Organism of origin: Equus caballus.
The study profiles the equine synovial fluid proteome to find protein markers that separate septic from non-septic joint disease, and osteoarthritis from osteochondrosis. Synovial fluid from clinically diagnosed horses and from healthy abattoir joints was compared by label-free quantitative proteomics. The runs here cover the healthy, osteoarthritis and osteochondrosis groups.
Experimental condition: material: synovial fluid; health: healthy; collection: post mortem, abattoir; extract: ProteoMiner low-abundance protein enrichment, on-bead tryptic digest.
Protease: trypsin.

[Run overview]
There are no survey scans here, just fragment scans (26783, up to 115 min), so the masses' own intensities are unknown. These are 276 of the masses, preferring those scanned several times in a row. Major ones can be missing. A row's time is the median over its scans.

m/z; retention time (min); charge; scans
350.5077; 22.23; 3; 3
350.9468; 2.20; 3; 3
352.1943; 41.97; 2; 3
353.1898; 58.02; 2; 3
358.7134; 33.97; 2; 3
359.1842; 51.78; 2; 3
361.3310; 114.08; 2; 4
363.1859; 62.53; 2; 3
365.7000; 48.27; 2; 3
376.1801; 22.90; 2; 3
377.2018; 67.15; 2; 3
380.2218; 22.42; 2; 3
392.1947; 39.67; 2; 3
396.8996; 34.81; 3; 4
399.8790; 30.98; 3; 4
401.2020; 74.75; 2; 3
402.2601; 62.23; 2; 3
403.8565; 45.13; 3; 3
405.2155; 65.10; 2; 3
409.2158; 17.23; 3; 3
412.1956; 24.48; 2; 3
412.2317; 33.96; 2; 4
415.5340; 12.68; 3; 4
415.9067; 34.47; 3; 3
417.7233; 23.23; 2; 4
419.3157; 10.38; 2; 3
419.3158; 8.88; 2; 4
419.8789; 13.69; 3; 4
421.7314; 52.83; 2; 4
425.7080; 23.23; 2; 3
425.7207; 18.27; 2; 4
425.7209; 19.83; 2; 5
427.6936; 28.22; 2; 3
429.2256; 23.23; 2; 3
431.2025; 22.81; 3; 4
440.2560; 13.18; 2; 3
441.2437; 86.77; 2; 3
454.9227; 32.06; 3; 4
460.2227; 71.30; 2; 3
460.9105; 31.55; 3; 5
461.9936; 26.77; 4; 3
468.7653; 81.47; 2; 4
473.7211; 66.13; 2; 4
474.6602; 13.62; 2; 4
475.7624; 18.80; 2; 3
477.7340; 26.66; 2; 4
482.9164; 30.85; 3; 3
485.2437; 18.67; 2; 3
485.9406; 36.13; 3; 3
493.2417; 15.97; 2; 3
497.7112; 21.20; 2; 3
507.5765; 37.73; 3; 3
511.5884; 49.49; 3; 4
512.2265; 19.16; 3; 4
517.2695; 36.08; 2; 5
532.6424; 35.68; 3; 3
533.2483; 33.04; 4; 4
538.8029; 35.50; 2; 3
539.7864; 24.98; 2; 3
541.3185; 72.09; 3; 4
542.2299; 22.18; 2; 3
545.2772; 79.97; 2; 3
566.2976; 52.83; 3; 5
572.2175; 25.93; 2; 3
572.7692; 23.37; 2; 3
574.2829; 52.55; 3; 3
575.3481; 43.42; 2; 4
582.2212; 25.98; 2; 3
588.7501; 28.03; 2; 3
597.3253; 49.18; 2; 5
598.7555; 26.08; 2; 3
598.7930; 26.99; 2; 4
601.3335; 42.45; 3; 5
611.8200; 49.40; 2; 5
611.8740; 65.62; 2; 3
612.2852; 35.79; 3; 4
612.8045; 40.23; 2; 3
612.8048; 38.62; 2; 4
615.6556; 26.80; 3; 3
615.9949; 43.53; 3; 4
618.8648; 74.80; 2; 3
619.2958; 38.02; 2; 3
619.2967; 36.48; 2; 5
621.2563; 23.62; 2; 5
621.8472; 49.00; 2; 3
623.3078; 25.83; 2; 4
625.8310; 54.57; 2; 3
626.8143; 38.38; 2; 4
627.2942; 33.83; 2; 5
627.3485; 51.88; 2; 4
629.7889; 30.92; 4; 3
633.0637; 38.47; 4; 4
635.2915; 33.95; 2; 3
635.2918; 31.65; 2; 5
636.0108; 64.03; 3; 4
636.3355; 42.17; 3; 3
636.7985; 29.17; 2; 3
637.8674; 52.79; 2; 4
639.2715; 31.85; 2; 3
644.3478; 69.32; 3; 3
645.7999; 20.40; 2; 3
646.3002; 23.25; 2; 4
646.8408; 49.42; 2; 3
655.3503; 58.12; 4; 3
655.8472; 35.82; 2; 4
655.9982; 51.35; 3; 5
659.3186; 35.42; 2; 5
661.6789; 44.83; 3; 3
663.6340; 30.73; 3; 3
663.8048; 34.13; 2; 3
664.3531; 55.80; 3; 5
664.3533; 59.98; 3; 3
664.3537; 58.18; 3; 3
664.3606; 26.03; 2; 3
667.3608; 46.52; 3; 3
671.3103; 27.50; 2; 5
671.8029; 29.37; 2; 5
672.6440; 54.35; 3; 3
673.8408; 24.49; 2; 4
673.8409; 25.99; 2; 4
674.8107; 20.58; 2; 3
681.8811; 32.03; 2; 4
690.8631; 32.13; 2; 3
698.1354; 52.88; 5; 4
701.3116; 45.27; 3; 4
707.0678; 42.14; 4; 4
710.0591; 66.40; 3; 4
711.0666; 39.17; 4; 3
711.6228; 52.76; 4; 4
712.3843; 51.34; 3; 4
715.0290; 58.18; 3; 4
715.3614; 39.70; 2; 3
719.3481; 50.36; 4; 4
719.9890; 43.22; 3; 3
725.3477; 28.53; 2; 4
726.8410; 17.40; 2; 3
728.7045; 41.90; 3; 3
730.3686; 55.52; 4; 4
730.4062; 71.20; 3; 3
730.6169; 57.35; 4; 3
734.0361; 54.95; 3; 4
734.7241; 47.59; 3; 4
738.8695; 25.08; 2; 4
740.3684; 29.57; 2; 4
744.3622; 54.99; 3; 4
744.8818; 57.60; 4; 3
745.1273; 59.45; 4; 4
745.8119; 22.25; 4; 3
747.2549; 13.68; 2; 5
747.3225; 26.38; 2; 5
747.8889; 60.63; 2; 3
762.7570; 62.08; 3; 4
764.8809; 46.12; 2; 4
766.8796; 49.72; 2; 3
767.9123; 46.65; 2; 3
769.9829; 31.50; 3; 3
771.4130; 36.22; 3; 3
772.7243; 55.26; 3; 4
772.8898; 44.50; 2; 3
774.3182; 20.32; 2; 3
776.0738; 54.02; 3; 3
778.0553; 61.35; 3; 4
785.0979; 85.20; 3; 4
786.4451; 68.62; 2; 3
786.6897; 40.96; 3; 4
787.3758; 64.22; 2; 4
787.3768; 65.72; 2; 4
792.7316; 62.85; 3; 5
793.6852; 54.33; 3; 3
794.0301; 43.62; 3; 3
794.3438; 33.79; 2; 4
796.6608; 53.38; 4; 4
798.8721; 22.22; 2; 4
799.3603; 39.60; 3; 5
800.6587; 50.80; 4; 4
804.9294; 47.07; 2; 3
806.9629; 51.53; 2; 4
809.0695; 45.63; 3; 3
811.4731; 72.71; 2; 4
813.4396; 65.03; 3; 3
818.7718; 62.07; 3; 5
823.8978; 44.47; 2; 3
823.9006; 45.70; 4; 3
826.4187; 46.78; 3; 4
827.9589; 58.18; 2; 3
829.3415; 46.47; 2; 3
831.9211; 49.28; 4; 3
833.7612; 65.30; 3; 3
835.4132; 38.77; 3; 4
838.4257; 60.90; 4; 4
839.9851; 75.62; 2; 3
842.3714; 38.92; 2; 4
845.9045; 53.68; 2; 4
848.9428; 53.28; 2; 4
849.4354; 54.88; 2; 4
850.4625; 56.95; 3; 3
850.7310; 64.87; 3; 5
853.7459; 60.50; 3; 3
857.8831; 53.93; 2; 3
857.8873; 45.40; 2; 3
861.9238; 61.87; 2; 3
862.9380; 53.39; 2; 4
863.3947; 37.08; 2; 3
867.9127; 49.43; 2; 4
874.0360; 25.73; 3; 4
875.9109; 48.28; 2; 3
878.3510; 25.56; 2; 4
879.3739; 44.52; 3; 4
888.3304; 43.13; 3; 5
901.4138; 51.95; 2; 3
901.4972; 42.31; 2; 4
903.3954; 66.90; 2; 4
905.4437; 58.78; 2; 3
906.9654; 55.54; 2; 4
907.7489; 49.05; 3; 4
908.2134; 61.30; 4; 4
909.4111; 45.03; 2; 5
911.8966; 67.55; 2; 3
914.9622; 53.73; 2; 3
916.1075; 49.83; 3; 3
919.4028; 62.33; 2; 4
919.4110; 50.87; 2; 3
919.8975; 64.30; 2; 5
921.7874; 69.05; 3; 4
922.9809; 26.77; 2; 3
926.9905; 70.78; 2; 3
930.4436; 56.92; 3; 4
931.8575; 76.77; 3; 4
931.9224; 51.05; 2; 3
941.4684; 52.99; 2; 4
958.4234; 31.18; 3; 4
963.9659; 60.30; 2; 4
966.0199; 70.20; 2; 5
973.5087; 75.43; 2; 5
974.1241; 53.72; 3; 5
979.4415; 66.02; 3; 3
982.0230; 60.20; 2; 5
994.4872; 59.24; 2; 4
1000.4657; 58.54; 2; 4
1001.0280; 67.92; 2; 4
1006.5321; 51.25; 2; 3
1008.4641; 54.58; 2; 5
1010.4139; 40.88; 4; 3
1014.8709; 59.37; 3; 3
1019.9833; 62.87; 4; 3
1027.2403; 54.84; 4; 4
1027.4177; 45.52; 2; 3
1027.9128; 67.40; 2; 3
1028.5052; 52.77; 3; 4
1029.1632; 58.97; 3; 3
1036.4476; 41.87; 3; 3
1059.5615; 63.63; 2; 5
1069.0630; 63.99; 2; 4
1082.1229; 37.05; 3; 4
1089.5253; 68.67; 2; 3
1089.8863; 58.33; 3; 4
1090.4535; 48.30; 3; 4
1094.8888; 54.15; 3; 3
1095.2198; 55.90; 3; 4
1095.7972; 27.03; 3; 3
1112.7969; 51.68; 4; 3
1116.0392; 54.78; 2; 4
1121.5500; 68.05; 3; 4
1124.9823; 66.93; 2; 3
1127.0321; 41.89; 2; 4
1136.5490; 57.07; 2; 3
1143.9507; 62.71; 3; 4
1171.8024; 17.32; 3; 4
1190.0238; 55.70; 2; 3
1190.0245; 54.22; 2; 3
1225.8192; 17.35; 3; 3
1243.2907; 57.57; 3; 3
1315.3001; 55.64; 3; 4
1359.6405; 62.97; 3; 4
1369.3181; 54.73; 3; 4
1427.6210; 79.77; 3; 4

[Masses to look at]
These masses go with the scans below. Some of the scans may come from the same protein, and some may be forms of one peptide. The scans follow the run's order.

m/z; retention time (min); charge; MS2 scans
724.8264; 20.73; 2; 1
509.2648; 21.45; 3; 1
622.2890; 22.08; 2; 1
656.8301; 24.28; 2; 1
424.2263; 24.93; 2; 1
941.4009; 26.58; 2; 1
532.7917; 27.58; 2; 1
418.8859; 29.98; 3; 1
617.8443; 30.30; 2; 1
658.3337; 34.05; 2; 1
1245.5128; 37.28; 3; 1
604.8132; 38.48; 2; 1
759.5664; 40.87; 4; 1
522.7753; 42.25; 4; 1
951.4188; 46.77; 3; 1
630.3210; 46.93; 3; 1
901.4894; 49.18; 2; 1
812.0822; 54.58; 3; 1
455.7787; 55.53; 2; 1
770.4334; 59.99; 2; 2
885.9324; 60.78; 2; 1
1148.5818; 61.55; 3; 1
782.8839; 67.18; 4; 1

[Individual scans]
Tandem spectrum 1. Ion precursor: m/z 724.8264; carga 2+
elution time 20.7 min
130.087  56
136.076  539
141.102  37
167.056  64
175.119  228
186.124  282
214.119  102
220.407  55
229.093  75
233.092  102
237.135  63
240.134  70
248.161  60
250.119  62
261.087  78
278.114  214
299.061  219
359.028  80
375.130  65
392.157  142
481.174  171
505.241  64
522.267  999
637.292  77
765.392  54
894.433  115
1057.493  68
Ions assigned: [(136.08, "immonium Y"), (175.12, "y1"), (229.09, "int(NN)"), (250.12, "a2"), (261.09, "b2-NH3"), (278.11, "b2"), (375.13, "b3-NH3"), (392.16, "b3"), (505.24, "y4-NH3"), (522.27, "y4"), (637.29, "y5"), (765.39, "y6"), (894.43, "y7"), (1057.49, "y8")]
Peptide call: YNNYEKDPYSR - 0.99

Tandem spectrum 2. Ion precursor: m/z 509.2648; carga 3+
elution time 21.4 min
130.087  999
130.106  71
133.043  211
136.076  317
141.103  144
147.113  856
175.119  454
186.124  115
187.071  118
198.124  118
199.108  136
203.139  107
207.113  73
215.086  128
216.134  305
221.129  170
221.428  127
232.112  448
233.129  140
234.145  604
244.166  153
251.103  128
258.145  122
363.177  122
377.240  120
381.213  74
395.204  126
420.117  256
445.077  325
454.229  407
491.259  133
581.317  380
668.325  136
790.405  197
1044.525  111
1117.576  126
Ions assigned: [(130.09, "y1-NH3"), (136.08, "immonium Y"), (147.11, "y1"), (187.07, "int(GE)"), (216.13, "y2-H2O"), (234.15, "y2"), (381.21, "y3"), (581.32, "b4-NH3"), (668.33, "y6"), (1044.53, "b8")]
Peptide call: (cam)-RRVEPYGETFSK - 0.65; RRVE(cam)PYGETFSK - 0.05
Too few site-determining ions to place the modification firmly.

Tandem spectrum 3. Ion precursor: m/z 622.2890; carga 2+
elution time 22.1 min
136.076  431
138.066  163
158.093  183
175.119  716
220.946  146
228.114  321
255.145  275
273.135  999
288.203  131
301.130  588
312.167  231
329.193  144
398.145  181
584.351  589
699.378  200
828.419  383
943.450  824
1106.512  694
Ions assigned: [(136.08, "immonium Y"), (158.09, "y1-NH3"), (175.12, "y1"), (255.15, "y2-NH3"), (273.14, "a2"), (301.13, "b2"), (312.17, "y3-NH3"), (329.19, "y3"), (398.15, "b3-H2O"), (584.35, "y6"), (699.38, "y7"), (828.42, "y8"), (943.45, "y9"), (1106.51, "y10")]
Peptide call: HYDEDAAIGPR - 0.99

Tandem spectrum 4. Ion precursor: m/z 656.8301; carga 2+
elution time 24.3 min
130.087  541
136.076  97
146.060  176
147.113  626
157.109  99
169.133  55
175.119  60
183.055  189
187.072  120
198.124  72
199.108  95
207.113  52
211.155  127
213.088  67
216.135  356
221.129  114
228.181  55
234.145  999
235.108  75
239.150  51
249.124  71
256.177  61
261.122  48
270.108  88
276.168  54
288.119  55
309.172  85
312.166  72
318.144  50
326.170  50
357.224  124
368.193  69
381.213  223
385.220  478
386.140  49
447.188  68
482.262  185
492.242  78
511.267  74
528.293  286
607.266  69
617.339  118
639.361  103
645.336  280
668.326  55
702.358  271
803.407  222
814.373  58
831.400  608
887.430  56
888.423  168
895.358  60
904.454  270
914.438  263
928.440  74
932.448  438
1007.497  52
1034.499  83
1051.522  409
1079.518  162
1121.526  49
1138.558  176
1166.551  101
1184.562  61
Ions assigned: [(130.09, "y1-NH3"), (136.08, "immonium Y"), (147.11, "y1"), (187.07, "int(GE)"), (207.11, "int(FS-CO)"), (216.14, "y2-H2O"), (221.13, "int(TF-CO)"), (228.18, "a2"), (234.15, "y2"), (235.11, "int(FS)"), (239.15, "b2-NH3"), (249.12, "int(TF)"), (256.18, "b2"), (261.12, "int(PY)"), (270.11, "int(GET-H2O)"), (288.12, "int(GET)"), (318.14, "int(PYG)"), (326.17, "int(VEP)"), (357.22, "a3"), (368.19, "b3-NH3"), (381.21, "y3"), (385.22, "b3"), (447.19, "int(EPYG)"), (482.26, "y4"), (617.34, "a5"), (645.34, "b5"), (668.33, "y6"), (702.36, "b6"), (803.41, "a7"), (814.37, "b7-NH3"), (831.40, "b7"), (904.45, "a8"), (914.44, "b8-H2O"), (928.44, "y8"), (932.45, "b8"), (1051.52, "a9"), (1079.52, "b9"), (1138.56, "a10"), (1166.55, "b10")]
Peptide call: RVEPYGETFSK - 0.99

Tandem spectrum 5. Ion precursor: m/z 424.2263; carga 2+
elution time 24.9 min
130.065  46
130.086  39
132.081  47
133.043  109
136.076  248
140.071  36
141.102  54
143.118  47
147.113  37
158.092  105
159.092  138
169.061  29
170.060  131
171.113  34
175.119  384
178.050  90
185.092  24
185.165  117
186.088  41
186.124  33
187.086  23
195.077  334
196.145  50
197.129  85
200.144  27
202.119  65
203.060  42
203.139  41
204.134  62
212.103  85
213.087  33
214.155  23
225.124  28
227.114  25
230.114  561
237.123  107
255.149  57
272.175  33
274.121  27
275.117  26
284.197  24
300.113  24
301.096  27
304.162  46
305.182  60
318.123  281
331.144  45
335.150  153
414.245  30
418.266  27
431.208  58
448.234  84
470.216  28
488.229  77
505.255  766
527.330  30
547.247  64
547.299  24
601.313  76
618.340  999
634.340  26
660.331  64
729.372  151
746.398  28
Ions assigned: [(133.04, "immonium C(cam)"), (143.12, "int(LG-CO)"), (158.09, "y1-NH3"), (171.11, "int(LG)"), (175.12, "y1"), (202.12, "a2"), (212.10, "b2-H2O"), (213.09, "b2-NH3"), (230.11, "b2"), (274.12, "int(LC(cam))"), (284.20, "int(LGL)"), (318.12, "y2-NH3"), (331.14, "int(GLC(cam))"), (335.15, "y2"), (431.21, "y3-NH3"), (448.23, "y3"), (488.23, "y4-NH3"), (505.26, "y4"), (601.31, "y5-NH3"), (618.34, "y5"), (729.37, "y6-NH3"), (746.40, "y6")]
Peptide call: TQLGLC(cam)R - 0.99

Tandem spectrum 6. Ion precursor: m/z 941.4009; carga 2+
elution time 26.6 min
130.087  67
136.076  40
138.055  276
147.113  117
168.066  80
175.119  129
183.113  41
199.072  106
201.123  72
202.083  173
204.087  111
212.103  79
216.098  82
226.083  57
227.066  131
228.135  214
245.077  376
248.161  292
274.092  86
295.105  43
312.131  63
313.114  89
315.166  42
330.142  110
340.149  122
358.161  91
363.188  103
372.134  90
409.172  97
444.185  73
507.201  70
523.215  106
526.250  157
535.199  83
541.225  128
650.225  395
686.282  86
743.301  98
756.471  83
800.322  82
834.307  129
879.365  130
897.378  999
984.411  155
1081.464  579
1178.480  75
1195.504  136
Ions assigned: [(130.09, "y1-NH3"), (136.08, "immonium Y"), (147.11, "y1"), (202.08, "int(NS)"), (212.10, "int(NP)"), (216.10, "int(SQ)"), (227.07, "b2-H2O"), (228.14, "int(LN)"), (245.08, "b2"), (248.16, "y2"), (312.13, "int(NSQ-H2O)"), (315.17, "int(LNS)"), (330.14, "int(NSQ)"), (340.15, "b3-H2O"), (358.16, "b3"), (363.19, "y3"), (372.13, "int(PGGC(cam))"), (444.19, "int(NSQN)"), (526.25, "y4"), (535.20, "int(PGGC(cam)Y)"), (650.23, "int(PGGC(cam)YD)"), (686.28, "y5"), (743.30, "y6"), (800.32, "y7"), (879.37, "y8-H2O"), (897.38, "y8"), (984.41, "y9"), (1081.46, "y10"), (1178.48, "y11-NH3"), (1195.50, "y11")]
Peptide call: EDLNSQNPSPGGC(cam)YDTK - 0.99

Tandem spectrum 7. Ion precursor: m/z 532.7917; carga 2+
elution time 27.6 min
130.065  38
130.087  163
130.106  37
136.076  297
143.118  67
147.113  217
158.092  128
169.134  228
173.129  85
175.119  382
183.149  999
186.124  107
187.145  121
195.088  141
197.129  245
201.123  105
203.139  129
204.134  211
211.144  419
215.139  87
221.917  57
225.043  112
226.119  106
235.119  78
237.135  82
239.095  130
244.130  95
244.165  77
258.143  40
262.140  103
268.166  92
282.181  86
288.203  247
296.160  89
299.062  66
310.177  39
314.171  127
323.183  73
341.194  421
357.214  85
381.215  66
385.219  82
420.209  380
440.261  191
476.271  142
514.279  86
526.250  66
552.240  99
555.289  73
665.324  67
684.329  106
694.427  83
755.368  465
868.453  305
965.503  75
Ions assigned: [(130.09, "y1-NH3"), (147.11, "y1"), (169.13, "a2"), (186.12, "y2-H2O"), (197.13, "b2"), (204.13, "y2"), (282.18, "int(PLA)"), (296.16, "int(LAE-H2O)"), (314.17, "int(LAE)"), (323.18, "y3-H2O"), (341.19, "y3"), (440.26, "y4"), (526.25, "int(PLAED)"), (555.29, "y5"), (684.33, "y6"), (755.37, "y7"), (868.45, "y8"), (965.50, "y9")]
Peptide call: VPLAEDVHGK - 0.99

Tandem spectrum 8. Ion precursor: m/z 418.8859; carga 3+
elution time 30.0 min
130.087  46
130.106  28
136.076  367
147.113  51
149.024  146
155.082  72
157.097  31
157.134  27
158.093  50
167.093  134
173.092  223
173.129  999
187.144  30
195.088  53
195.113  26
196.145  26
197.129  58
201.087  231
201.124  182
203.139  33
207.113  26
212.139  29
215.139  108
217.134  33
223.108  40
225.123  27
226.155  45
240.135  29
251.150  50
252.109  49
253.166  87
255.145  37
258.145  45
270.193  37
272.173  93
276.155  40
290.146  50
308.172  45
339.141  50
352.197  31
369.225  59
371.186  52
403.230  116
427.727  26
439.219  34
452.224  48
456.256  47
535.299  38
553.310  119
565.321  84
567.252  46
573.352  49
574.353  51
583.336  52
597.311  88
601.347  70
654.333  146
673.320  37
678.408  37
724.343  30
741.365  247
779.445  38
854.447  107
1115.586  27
Ions assigned: [(158.09, "y1-NH3"), (173.13, "a2"), (201.12, "b2"), (240.14, "int(LSG-H2O)"), (258.15, "int(LSG)"), (290.15, "y2"), (339.14, "int(SGH(cam))"), (371.19, "y6++"), (403.23, "y3"), (427.73, "y7++"), (452.22, "int(LSGH(cam))"), (597.31, "y4"), (654.33, "y5"), (724.34, "y6-NH3"), (741.37, "y6"), (854.45, "y7")]
Peptide call: SLAELSGH(cam)LDR - 0.90

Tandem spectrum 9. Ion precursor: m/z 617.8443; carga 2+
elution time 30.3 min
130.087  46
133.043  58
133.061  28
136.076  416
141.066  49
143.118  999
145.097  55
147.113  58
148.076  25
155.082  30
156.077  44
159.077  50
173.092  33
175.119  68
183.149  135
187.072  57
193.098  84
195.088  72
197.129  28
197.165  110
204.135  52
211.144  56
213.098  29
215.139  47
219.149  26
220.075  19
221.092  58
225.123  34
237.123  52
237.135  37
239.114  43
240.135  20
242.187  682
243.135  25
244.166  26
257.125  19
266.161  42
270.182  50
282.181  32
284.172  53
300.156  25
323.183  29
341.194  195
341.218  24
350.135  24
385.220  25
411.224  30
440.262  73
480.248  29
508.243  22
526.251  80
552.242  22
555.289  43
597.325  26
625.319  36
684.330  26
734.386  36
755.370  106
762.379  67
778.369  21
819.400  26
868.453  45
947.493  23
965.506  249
Ions assigned: [(175.12, "y1"), (183.15, "a2"), (211.14, "b2"), (282.18, "b3"), (411.22, "b4"), (508.24, "b5-H2O"), (526.25, "b5"), (597.33, "a6"), (625.32, "b6"), (734.39, "a7"), (762.38, "b7"), (819.40, "b8"), (947.49, "b9")]
Peptide call: PLAEDVHGKLR - 0.85

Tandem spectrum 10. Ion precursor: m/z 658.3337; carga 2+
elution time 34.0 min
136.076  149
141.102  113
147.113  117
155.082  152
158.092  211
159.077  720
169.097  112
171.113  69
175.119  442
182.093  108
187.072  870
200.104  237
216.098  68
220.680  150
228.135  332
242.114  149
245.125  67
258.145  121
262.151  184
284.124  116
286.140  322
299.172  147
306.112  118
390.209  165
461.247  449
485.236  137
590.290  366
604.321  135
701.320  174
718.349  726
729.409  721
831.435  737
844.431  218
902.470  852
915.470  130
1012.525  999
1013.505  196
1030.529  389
Ions assigned: [(158.09, "y1-NH3"), (159.08, "a2"), (171.11, "int(AV)"), (175.12, "y1"), (187.07, "b2"), (200.10, "int(QA)"), (216.10, "int(QS)"), (228.14, "int(VQ)"), (245.13, "y2-NH3"), (258.15, "a3"), (262.15, "y2"), (286.14, "b3"), (299.17, "int(AVQ)"), (390.21, "y3"), (461.25, "y4"), (485.24, "b5"), (590.29, "y5"), (701.32, "y6-NH3"), (718.35, "y6"), (831.44, "y7"), (902.47, "y8"), (1012.53, "y9-H2O"), (1013.51, "y9-NH3"), (1030.53, "y9")]
Peptide call: DAVQALQEAQSR - 0.99

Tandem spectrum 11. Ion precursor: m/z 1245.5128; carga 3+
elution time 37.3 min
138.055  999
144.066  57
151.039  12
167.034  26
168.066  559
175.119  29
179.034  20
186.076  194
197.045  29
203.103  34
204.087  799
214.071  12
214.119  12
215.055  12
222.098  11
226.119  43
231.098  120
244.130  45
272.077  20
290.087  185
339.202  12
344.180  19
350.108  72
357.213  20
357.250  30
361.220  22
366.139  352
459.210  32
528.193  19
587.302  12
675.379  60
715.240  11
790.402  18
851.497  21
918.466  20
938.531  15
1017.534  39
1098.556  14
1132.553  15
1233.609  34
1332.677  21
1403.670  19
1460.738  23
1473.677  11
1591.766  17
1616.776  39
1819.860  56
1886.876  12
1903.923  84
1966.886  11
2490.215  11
Ions assigned: [(138.06, "oxonium HexNAc fragment"), (144.07, "oxonium HexNAc fragment"), (168.07, "oxonium HexNAc-2H2O"), (186.08, "oxonium HexNAc-H2O"), (204.09, "oxonium HexNAc"), (214.12, "b2"), (357.25, "y3"), (366.14, "oxonium HexHexNAc"), (528.19, "oxonium Hex2HexNAc"), (851.50, "y8"), (938.53, "y9"), (1098.56, "y10"), (1403.67, "y13"), (1616.78, "Y0"), (1819.86, "Y1")]
Peptide call: NVSSMC(cam)SPNSPVPIK with an N-glycan of about 2118 Da, composition not settled - 0.90

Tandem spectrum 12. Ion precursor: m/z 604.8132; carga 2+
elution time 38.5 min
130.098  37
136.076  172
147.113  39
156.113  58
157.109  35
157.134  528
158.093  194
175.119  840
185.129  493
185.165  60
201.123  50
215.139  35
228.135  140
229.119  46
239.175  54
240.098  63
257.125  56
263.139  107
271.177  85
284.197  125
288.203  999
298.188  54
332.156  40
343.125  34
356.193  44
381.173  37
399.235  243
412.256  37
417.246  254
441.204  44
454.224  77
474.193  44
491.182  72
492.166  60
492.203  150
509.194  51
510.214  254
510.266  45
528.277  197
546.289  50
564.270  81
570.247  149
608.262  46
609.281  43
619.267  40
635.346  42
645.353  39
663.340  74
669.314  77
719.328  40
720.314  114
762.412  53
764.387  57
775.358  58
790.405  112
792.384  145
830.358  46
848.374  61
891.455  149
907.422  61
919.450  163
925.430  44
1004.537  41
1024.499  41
Ions assigned: no assignments
Peptide call: none found

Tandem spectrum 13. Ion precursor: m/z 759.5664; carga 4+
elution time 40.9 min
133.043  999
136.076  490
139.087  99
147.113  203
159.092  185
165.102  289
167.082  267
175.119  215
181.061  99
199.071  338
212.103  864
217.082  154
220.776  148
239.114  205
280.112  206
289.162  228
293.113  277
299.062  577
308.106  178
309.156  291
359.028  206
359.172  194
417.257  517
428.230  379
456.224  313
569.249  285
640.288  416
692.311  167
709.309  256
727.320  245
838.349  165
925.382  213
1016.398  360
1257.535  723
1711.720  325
Ions assigned: [(133.04, "immonium C(cam)"), (136.08, "immonium Y"), (147.11, "y1"), (239.11, "b2"), (309.16, "int(PPN)"), (359.17, "int(PNF)"), (417.26, "y3"), (456.22, "int(PPNF)"), (569.25, "b5"), (640.29, "b6"), (692.31, "y5"), (709.31, "b7-H2O"), (727.32, "b7"), (838.35, "b8-H2O"), (1016.40, "b9"), (1257.54, "y10")]
Peptide call: HTLGC(cam)ASEC(cam)FC(cam)PPNFPSSMYC(cam)DNRK - 0.90

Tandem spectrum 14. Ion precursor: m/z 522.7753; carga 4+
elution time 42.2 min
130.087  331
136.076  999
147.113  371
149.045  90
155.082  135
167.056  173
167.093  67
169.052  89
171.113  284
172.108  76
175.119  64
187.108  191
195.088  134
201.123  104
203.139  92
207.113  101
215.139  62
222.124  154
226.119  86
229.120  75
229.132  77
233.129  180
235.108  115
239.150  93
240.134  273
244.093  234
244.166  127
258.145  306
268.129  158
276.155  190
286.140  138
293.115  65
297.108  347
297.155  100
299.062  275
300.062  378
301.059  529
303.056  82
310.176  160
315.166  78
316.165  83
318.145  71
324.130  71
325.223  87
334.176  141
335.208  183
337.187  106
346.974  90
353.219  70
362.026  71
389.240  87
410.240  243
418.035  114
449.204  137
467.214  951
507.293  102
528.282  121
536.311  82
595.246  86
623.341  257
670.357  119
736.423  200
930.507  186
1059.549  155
Ions assigned: [(130.09, "y1-NH3"), (136.08, "immonium Y"), (147.11, "y1"), (239.15, "b2-H2O"), (240.13, "b2-NH3"), (244.09, "int(AGD)"), (258.15, "y2-H2O"), (268.13, "int(VEG-H2O)"), (276.16, "y2"), (286.14, "int(VEG)"), (318.15, "int(GPY)"), (324.13, "int(EGH)"), (353.22, "b3-NH3"), (389.24, "y3"), (410.24, "b4-NH3"), (507.29, "b5-NH3"), (536.31, "y4"), (623.34, "y5"), (670.36, "b6-NH3"), (736.42, "y6"), (930.51, "y8"), (1059.55, "y9")]
Peptide call: QKLGPYAGDVEGHLSFLEK - 0.90

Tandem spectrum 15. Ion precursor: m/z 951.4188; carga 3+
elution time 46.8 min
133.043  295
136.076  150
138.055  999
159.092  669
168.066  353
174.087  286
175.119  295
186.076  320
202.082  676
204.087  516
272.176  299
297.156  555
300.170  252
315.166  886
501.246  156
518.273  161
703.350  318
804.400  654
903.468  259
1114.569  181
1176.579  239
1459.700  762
Ions assigned: [(133.04, "immonium C(cam)"), (159.09, "immonium W"), (174.09, "a2"), (202.08, "b2"), (272.18, "int(LW-CO)"), (297.16, "b3-H2O"), (300.17, "int(LW)"), (315.17, "b3"), (501.25, "b4"), (518.27, "y4"), (703.35, "y6"), (804.40, "y7"), (903.47, "y8"), (1176.58, "y10"), (1459.70, "y13")]
Peptide call: NSLWIC(cam)SNEEC(cam)PGEC(cam)LVTGQSHFK - 0.90

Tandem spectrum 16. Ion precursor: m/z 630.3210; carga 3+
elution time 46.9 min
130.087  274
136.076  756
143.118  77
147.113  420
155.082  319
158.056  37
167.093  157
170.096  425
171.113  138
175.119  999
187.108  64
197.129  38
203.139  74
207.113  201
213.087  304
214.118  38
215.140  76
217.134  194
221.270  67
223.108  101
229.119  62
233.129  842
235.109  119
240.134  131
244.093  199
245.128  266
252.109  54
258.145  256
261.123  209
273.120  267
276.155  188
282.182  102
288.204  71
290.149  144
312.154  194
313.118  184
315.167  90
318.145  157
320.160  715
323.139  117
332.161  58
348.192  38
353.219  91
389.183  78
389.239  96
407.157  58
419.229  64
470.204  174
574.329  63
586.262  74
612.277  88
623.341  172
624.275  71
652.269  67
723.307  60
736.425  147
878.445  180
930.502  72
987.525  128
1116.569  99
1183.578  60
Compared with scan 14, the neutral mass is about 199.13 Da lighter. The peaks in common include scan 14's y1, y2, y3, y5 and y6.
Ions assigned: [(130.09, "y1-NH3"), (136.08, "immonium Y"), (143.12, "a2"), (147.11, "y1"), (171.11, "b2"), (244.09, "int(AGD)"), (258.15, "y2-H2O"), (276.16, "y2"), (318.15, "int(GPY)"), (332.16, "int(PYA)"), (348.19, "int(LSF)"), (389.18, "int(GPYA)"), (389.24, "y3"), (407.16, "int(YAGD)"), (623.34, "y5"), (736.43, "y6"), (930.50, "y7"), (987.53, "y8"), (1116.57, "y9")]
Peptide call: LGPYAGDVEGH(cam)LSFLEK - 0.75

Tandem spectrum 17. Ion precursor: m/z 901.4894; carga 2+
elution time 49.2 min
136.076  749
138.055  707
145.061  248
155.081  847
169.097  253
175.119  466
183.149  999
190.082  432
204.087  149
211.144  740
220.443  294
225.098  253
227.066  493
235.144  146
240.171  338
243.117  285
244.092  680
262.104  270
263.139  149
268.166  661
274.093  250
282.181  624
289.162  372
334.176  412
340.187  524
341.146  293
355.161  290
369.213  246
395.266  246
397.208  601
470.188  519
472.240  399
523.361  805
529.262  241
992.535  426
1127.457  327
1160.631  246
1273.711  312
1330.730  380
Ions assigned: [(244.09, "y2-H2O"), (262.10, "y2"), (268.17, "int(LGP)"), (282.18, "int(PLA)"), (340.19, "int(PLE)"), (341.15, "int(PDQ)"), (355.16, "int(QEP)"), (395.27, "int(PLAL)"), (397.21, "int(ALPD)"), (470.19, "int(PDQE)"), (472.24, "y4"), (523.36, "b5"), (529.26, "y5"), (992.54, "b9"), (1160.63, "b11"), (1273.71, "b12"), (1330.73, "b13")]
Peptide call: KPLALPDQEPALGPLEN - 0.90

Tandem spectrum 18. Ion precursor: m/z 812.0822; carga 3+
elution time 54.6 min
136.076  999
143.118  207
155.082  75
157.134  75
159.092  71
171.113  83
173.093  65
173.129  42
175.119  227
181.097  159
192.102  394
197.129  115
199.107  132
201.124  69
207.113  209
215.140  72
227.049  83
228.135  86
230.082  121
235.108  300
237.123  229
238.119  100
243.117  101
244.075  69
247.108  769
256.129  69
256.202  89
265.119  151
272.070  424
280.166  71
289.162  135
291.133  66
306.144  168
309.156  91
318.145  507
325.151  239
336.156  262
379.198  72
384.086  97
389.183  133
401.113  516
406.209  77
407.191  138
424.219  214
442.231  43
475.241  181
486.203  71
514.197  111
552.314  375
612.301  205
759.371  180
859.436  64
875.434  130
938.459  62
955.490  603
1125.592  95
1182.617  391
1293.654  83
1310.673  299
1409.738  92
Ions assigned: [(136.08, "immonium Y"), (143.12, "int(GL-CO)"), (155.08, "int(GP)"), (159.09, "immonium W"), (171.11, "int(GL)"), (173.09, "int(TA)"), (173.13, "int(IS-CO)"), (175.12, "y1"), (181.10, "int(PT-H2O)"), (197.13, "int(PV)"), (199.11, "int(PT)"), (201.12, "int(IS)"), (207.11, "int(AY-CO)"), (228.14, "int(VQ)"), (235.11, "int(AY)"), (237.12, "a2"), (238.12, "int(GPT-H2O)"), (247.11, "b2-H2O"), (256.13, "int(GPT)"), (265.12, "b2"), (289.16, "y2"), (306.14, "int(AYA)"), (318.15, "b3-H2O"), (336.16, "b3"), (407.19, "int(TAYA)"), (475.24, "y3"), (612.30, "y4"), (759.37, "y5"), (938.46, "y7-NH3"), (955.49, "y7"), (1125.59, "y9"), (1182.62, "y10"), (1293.65, "y11-NH3"), (1310.67, "y11"), (1409.74, "y12")]
Peptide call: YTAYAISGPTVQGGLPVFHWNR - 0.98

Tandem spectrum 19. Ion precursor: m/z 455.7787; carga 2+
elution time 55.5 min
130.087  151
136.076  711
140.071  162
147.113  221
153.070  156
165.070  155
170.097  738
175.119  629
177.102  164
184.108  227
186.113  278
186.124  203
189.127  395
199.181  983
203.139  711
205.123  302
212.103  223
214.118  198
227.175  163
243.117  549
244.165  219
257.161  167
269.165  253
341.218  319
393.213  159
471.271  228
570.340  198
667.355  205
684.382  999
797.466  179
Ions assigned: [(175.12, "y1"), (199.18, "a2"), (227.18, "b2"), (341.22, "b3"), (570.34, "y5"), (667.36, "y6-NH3"), (684.38, "y6"), (797.47, "y7")]
Peptide call: LLNLPGQR - 0.75

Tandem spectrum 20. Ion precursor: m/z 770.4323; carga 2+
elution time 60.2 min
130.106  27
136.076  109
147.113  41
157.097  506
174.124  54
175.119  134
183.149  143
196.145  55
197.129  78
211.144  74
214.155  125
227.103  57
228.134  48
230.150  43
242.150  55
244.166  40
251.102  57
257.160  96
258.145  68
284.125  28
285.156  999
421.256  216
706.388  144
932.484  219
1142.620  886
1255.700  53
Ions assigned: [(157.10, "b2"), (175.12, "y1"), (183.15, "int(IP-CO)"), (211.14, "int(IP)"), (214.16, "int(QI-CO)"), (227.10, "int(PE)"), (228.13, "int(VQ)"), (242.15, "int(QI)"), (257.16, "a3"), (284.13, "int(PEG)"), (285.16, "b3"), (421.26, "y3"), (706.39, "y6"), (932.48, "y8"), (1142.62, "y10"), (1255.70, "y11")]
Peptide call: GVQIPLPEGIDFVR - 0.99

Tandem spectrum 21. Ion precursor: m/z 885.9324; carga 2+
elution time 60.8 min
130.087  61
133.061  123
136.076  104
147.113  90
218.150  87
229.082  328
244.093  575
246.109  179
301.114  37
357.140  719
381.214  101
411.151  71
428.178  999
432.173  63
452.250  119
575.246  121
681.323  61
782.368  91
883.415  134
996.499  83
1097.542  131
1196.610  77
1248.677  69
Ions assigned: [(130.09, "y1-NH3"), (136.08, "immonium Y"), (147.11, "y1"), (218.15, "y2"), (229.08, "b2"), (244.09, "int(DQ)"), (301.11, "int(NDA)"), (357.14, "b3"), (381.21, "y3"), (411.15, "b4-NH3"), (428.18, "b4"), (432.17, "int(TTND)"), (452.25, "y4"), (575.25, "b5"), (681.32, "y6"), (782.37, "y7"), (883.42, "y8"), (996.50, "y9"), (1097.54, "y10"), (1196.61, "y11")]
Peptide call: (ac)-ADQAFVTLTTNDAYAK - 0.99

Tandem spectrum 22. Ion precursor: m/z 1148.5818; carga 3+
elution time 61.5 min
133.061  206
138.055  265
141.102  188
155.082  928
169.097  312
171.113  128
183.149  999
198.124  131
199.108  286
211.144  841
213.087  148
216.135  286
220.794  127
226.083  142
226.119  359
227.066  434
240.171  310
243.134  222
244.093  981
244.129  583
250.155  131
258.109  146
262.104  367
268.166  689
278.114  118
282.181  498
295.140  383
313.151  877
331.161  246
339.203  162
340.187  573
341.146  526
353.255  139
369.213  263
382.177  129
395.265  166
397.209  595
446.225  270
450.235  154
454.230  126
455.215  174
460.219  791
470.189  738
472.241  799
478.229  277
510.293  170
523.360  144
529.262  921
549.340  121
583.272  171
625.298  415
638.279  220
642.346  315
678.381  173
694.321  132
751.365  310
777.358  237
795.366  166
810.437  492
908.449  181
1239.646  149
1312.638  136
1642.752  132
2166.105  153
Ions assigned: [(133.06, "y1"), (141.10, "int(PA-CO)"), (155.08, "int(GP)"), (169.10, "int(PA)"), (171.11, "int(LG)"), (183.15, "int(PL-CO)"), (211.14, "int(PL)"), (213.09, "int(PD)"), (216.14, "a2"), (226.12, "b2-H2O"), (243.13, "int(LE)"), (244.09, "y2-H2O"), (244.13, "b2"), (258.11, "int(QE)"), (262.10, "y2"), (268.17, "int(LGP)"), (282.18, "int(PLA)"), (313.15, "b3-H2O"), (331.16, "b3"), (339.20, "int(PALG)"), (340.19, "int(PLE)"), (341.15, "int(PDQ)"), (382.18, "int(SFF)"), (395.27, "int(PLAL)"), (397.21, "int(ALPD)"), (450.24, "a4"), (454.23, "y4-H2O"), (455.22, "y4-NH3"), (460.22, "b4-H2O"), (470.19, "int(PDQE)"), (472.24, "y4"), (478.23, "b4"), (529.26, "y5"), (549.34, "int(PALGPL)"), (625.30, "b5"), (638.28, "int(PDQEPA)"), (642.35, "y6"), (694.32, "b6-H2O"), (795.37, "b7-H2O"), (810.44, "y8"), (908.45, "b8-H2O"), (1312.64, "b11"), (1642.75, "b14")]
Peptide call: (cam)-VSSFFSTLKEESQDKPLALPDQEPALGPLEN - 0.40

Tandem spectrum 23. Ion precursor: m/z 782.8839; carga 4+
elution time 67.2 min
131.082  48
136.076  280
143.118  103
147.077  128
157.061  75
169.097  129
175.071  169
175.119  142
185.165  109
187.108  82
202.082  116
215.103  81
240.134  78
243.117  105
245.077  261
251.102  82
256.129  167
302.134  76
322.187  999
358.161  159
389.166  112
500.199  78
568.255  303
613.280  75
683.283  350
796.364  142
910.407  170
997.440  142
Ions assigned: [(136.08, "immonium Y"), (147.08, "a2"), (157.06, "b2-H2O"), (169.10, "int(PA)"), (175.07, "b2"), (175.12, "y1"), (187.11, "int(SV)"), (202.08, "int(SN)"), (215.10, "int(VD)"), (240.13, "int(PAA)"), (245.08, "int(DE)"), (251.10, "int(YS)"), (256.13, "b3-H2O"), (302.13, "int(SVD)"), (322.19, "y2"), (358.16, "int(DEL)"), (389.17, "b4"), (500.20, "b5-H2O"), (568.26, "y4"), (613.28, "b6-H2O"), (683.28, "y5"), (796.36, "y6"), (910.41, "y7"), (997.44, "y8")]
Peptide call: SSVDELVGIDYSLLKDPAASASNLDMDFR - 0.90

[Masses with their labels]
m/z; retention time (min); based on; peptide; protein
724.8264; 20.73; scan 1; YNNYEKDPYSR; PLBD1
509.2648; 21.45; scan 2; (cam)-RRVEPYGETFSK (uncertain); APOA4, if the peptide is right
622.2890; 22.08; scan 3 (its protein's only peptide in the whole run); HYDEDAAIGPR; ECRG4 augurin (A0A9L0SGK4) (rests on one peptide)
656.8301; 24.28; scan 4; RVEPYGETFSK; APOA4
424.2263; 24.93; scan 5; TQLGLC(cam)R; PLTP
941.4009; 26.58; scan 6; EDLNSQNPSPGGC(cam)YDTK; PLBD1
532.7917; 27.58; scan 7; VPLAEDVHGK; APOA4
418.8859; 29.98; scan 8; SLAELSGH(cam)LDR; APOA4
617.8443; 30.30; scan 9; PLAEDVHGKLR; APOA4
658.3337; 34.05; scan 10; DAVQALQEAQSR; CLEC11A
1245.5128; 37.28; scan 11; NVSSMC(cam)SPNSPVPIK plus an N-glycan near 2118 Da; its composition is open; IGHM
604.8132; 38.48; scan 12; unassigned; -
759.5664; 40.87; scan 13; HTLGC(cam)ASEC(cam)FC(cam)PPNFPSSMYC(cam)DNRK; OMD
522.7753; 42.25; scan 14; QKLGPYAGDVEGHLSFLEK; APOA4
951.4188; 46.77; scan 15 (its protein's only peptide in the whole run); NSLWIC(cam)SNEEC(cam)PGEC(cam)LVTGQSHFK; VWF (rests on one peptide)
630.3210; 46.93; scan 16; LGPYAGDVEGH(cam)LSFLEK (uncertain); APOA4, if the peptide is right
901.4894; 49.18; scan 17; KPLALPDQEPALGPLEN; APOA4
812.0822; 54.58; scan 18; YTAYAISGPTVQGGLPVFHWNR; PLBD1
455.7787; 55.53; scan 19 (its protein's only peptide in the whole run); LLNLPGQR (uncertain); IQCH, if the peptide is right (rests on one peptide)
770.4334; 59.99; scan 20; GVQIPLPEGIDFVR; PLTP
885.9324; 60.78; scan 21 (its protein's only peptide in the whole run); (ac)-ADQAFVTLTTNDAYAK; GYG1 (rests on one peptide)
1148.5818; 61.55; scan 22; (cam)-VSSFFSTLKEESQDKPLALPDQEPALGPLEN (only a guess); APOA4, if the peptide is right
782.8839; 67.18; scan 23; SSVDELVGIDYSLLKDPAASASNLDMDFR; PLTP

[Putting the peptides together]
- Scans 1, 6 and 18: 3 peptides of Phospholipase B-like (PLBD1, A0A9L0S1D6). These scans cover residues 457-467, 478-494 and 504-525 of its 557 residues.
- Scans 4, 7, 8, 9, 14 and 17: 6 peptides of Apolipoprotein A-IV (APOA4, A0A5F5PEE6). These scans cover residues 268-279, 288-298, 306-316, 327-345 and 365-381 of its 381 residues. Scans 2, 16 and 22 may belong here too.
- Scans 5, 20 and 23: 3 peptides of Phospholipid transfer protein (PLTP, F7CR03). These scans cover residues 258-286, 437-443 and 484-497 of its 547 residues.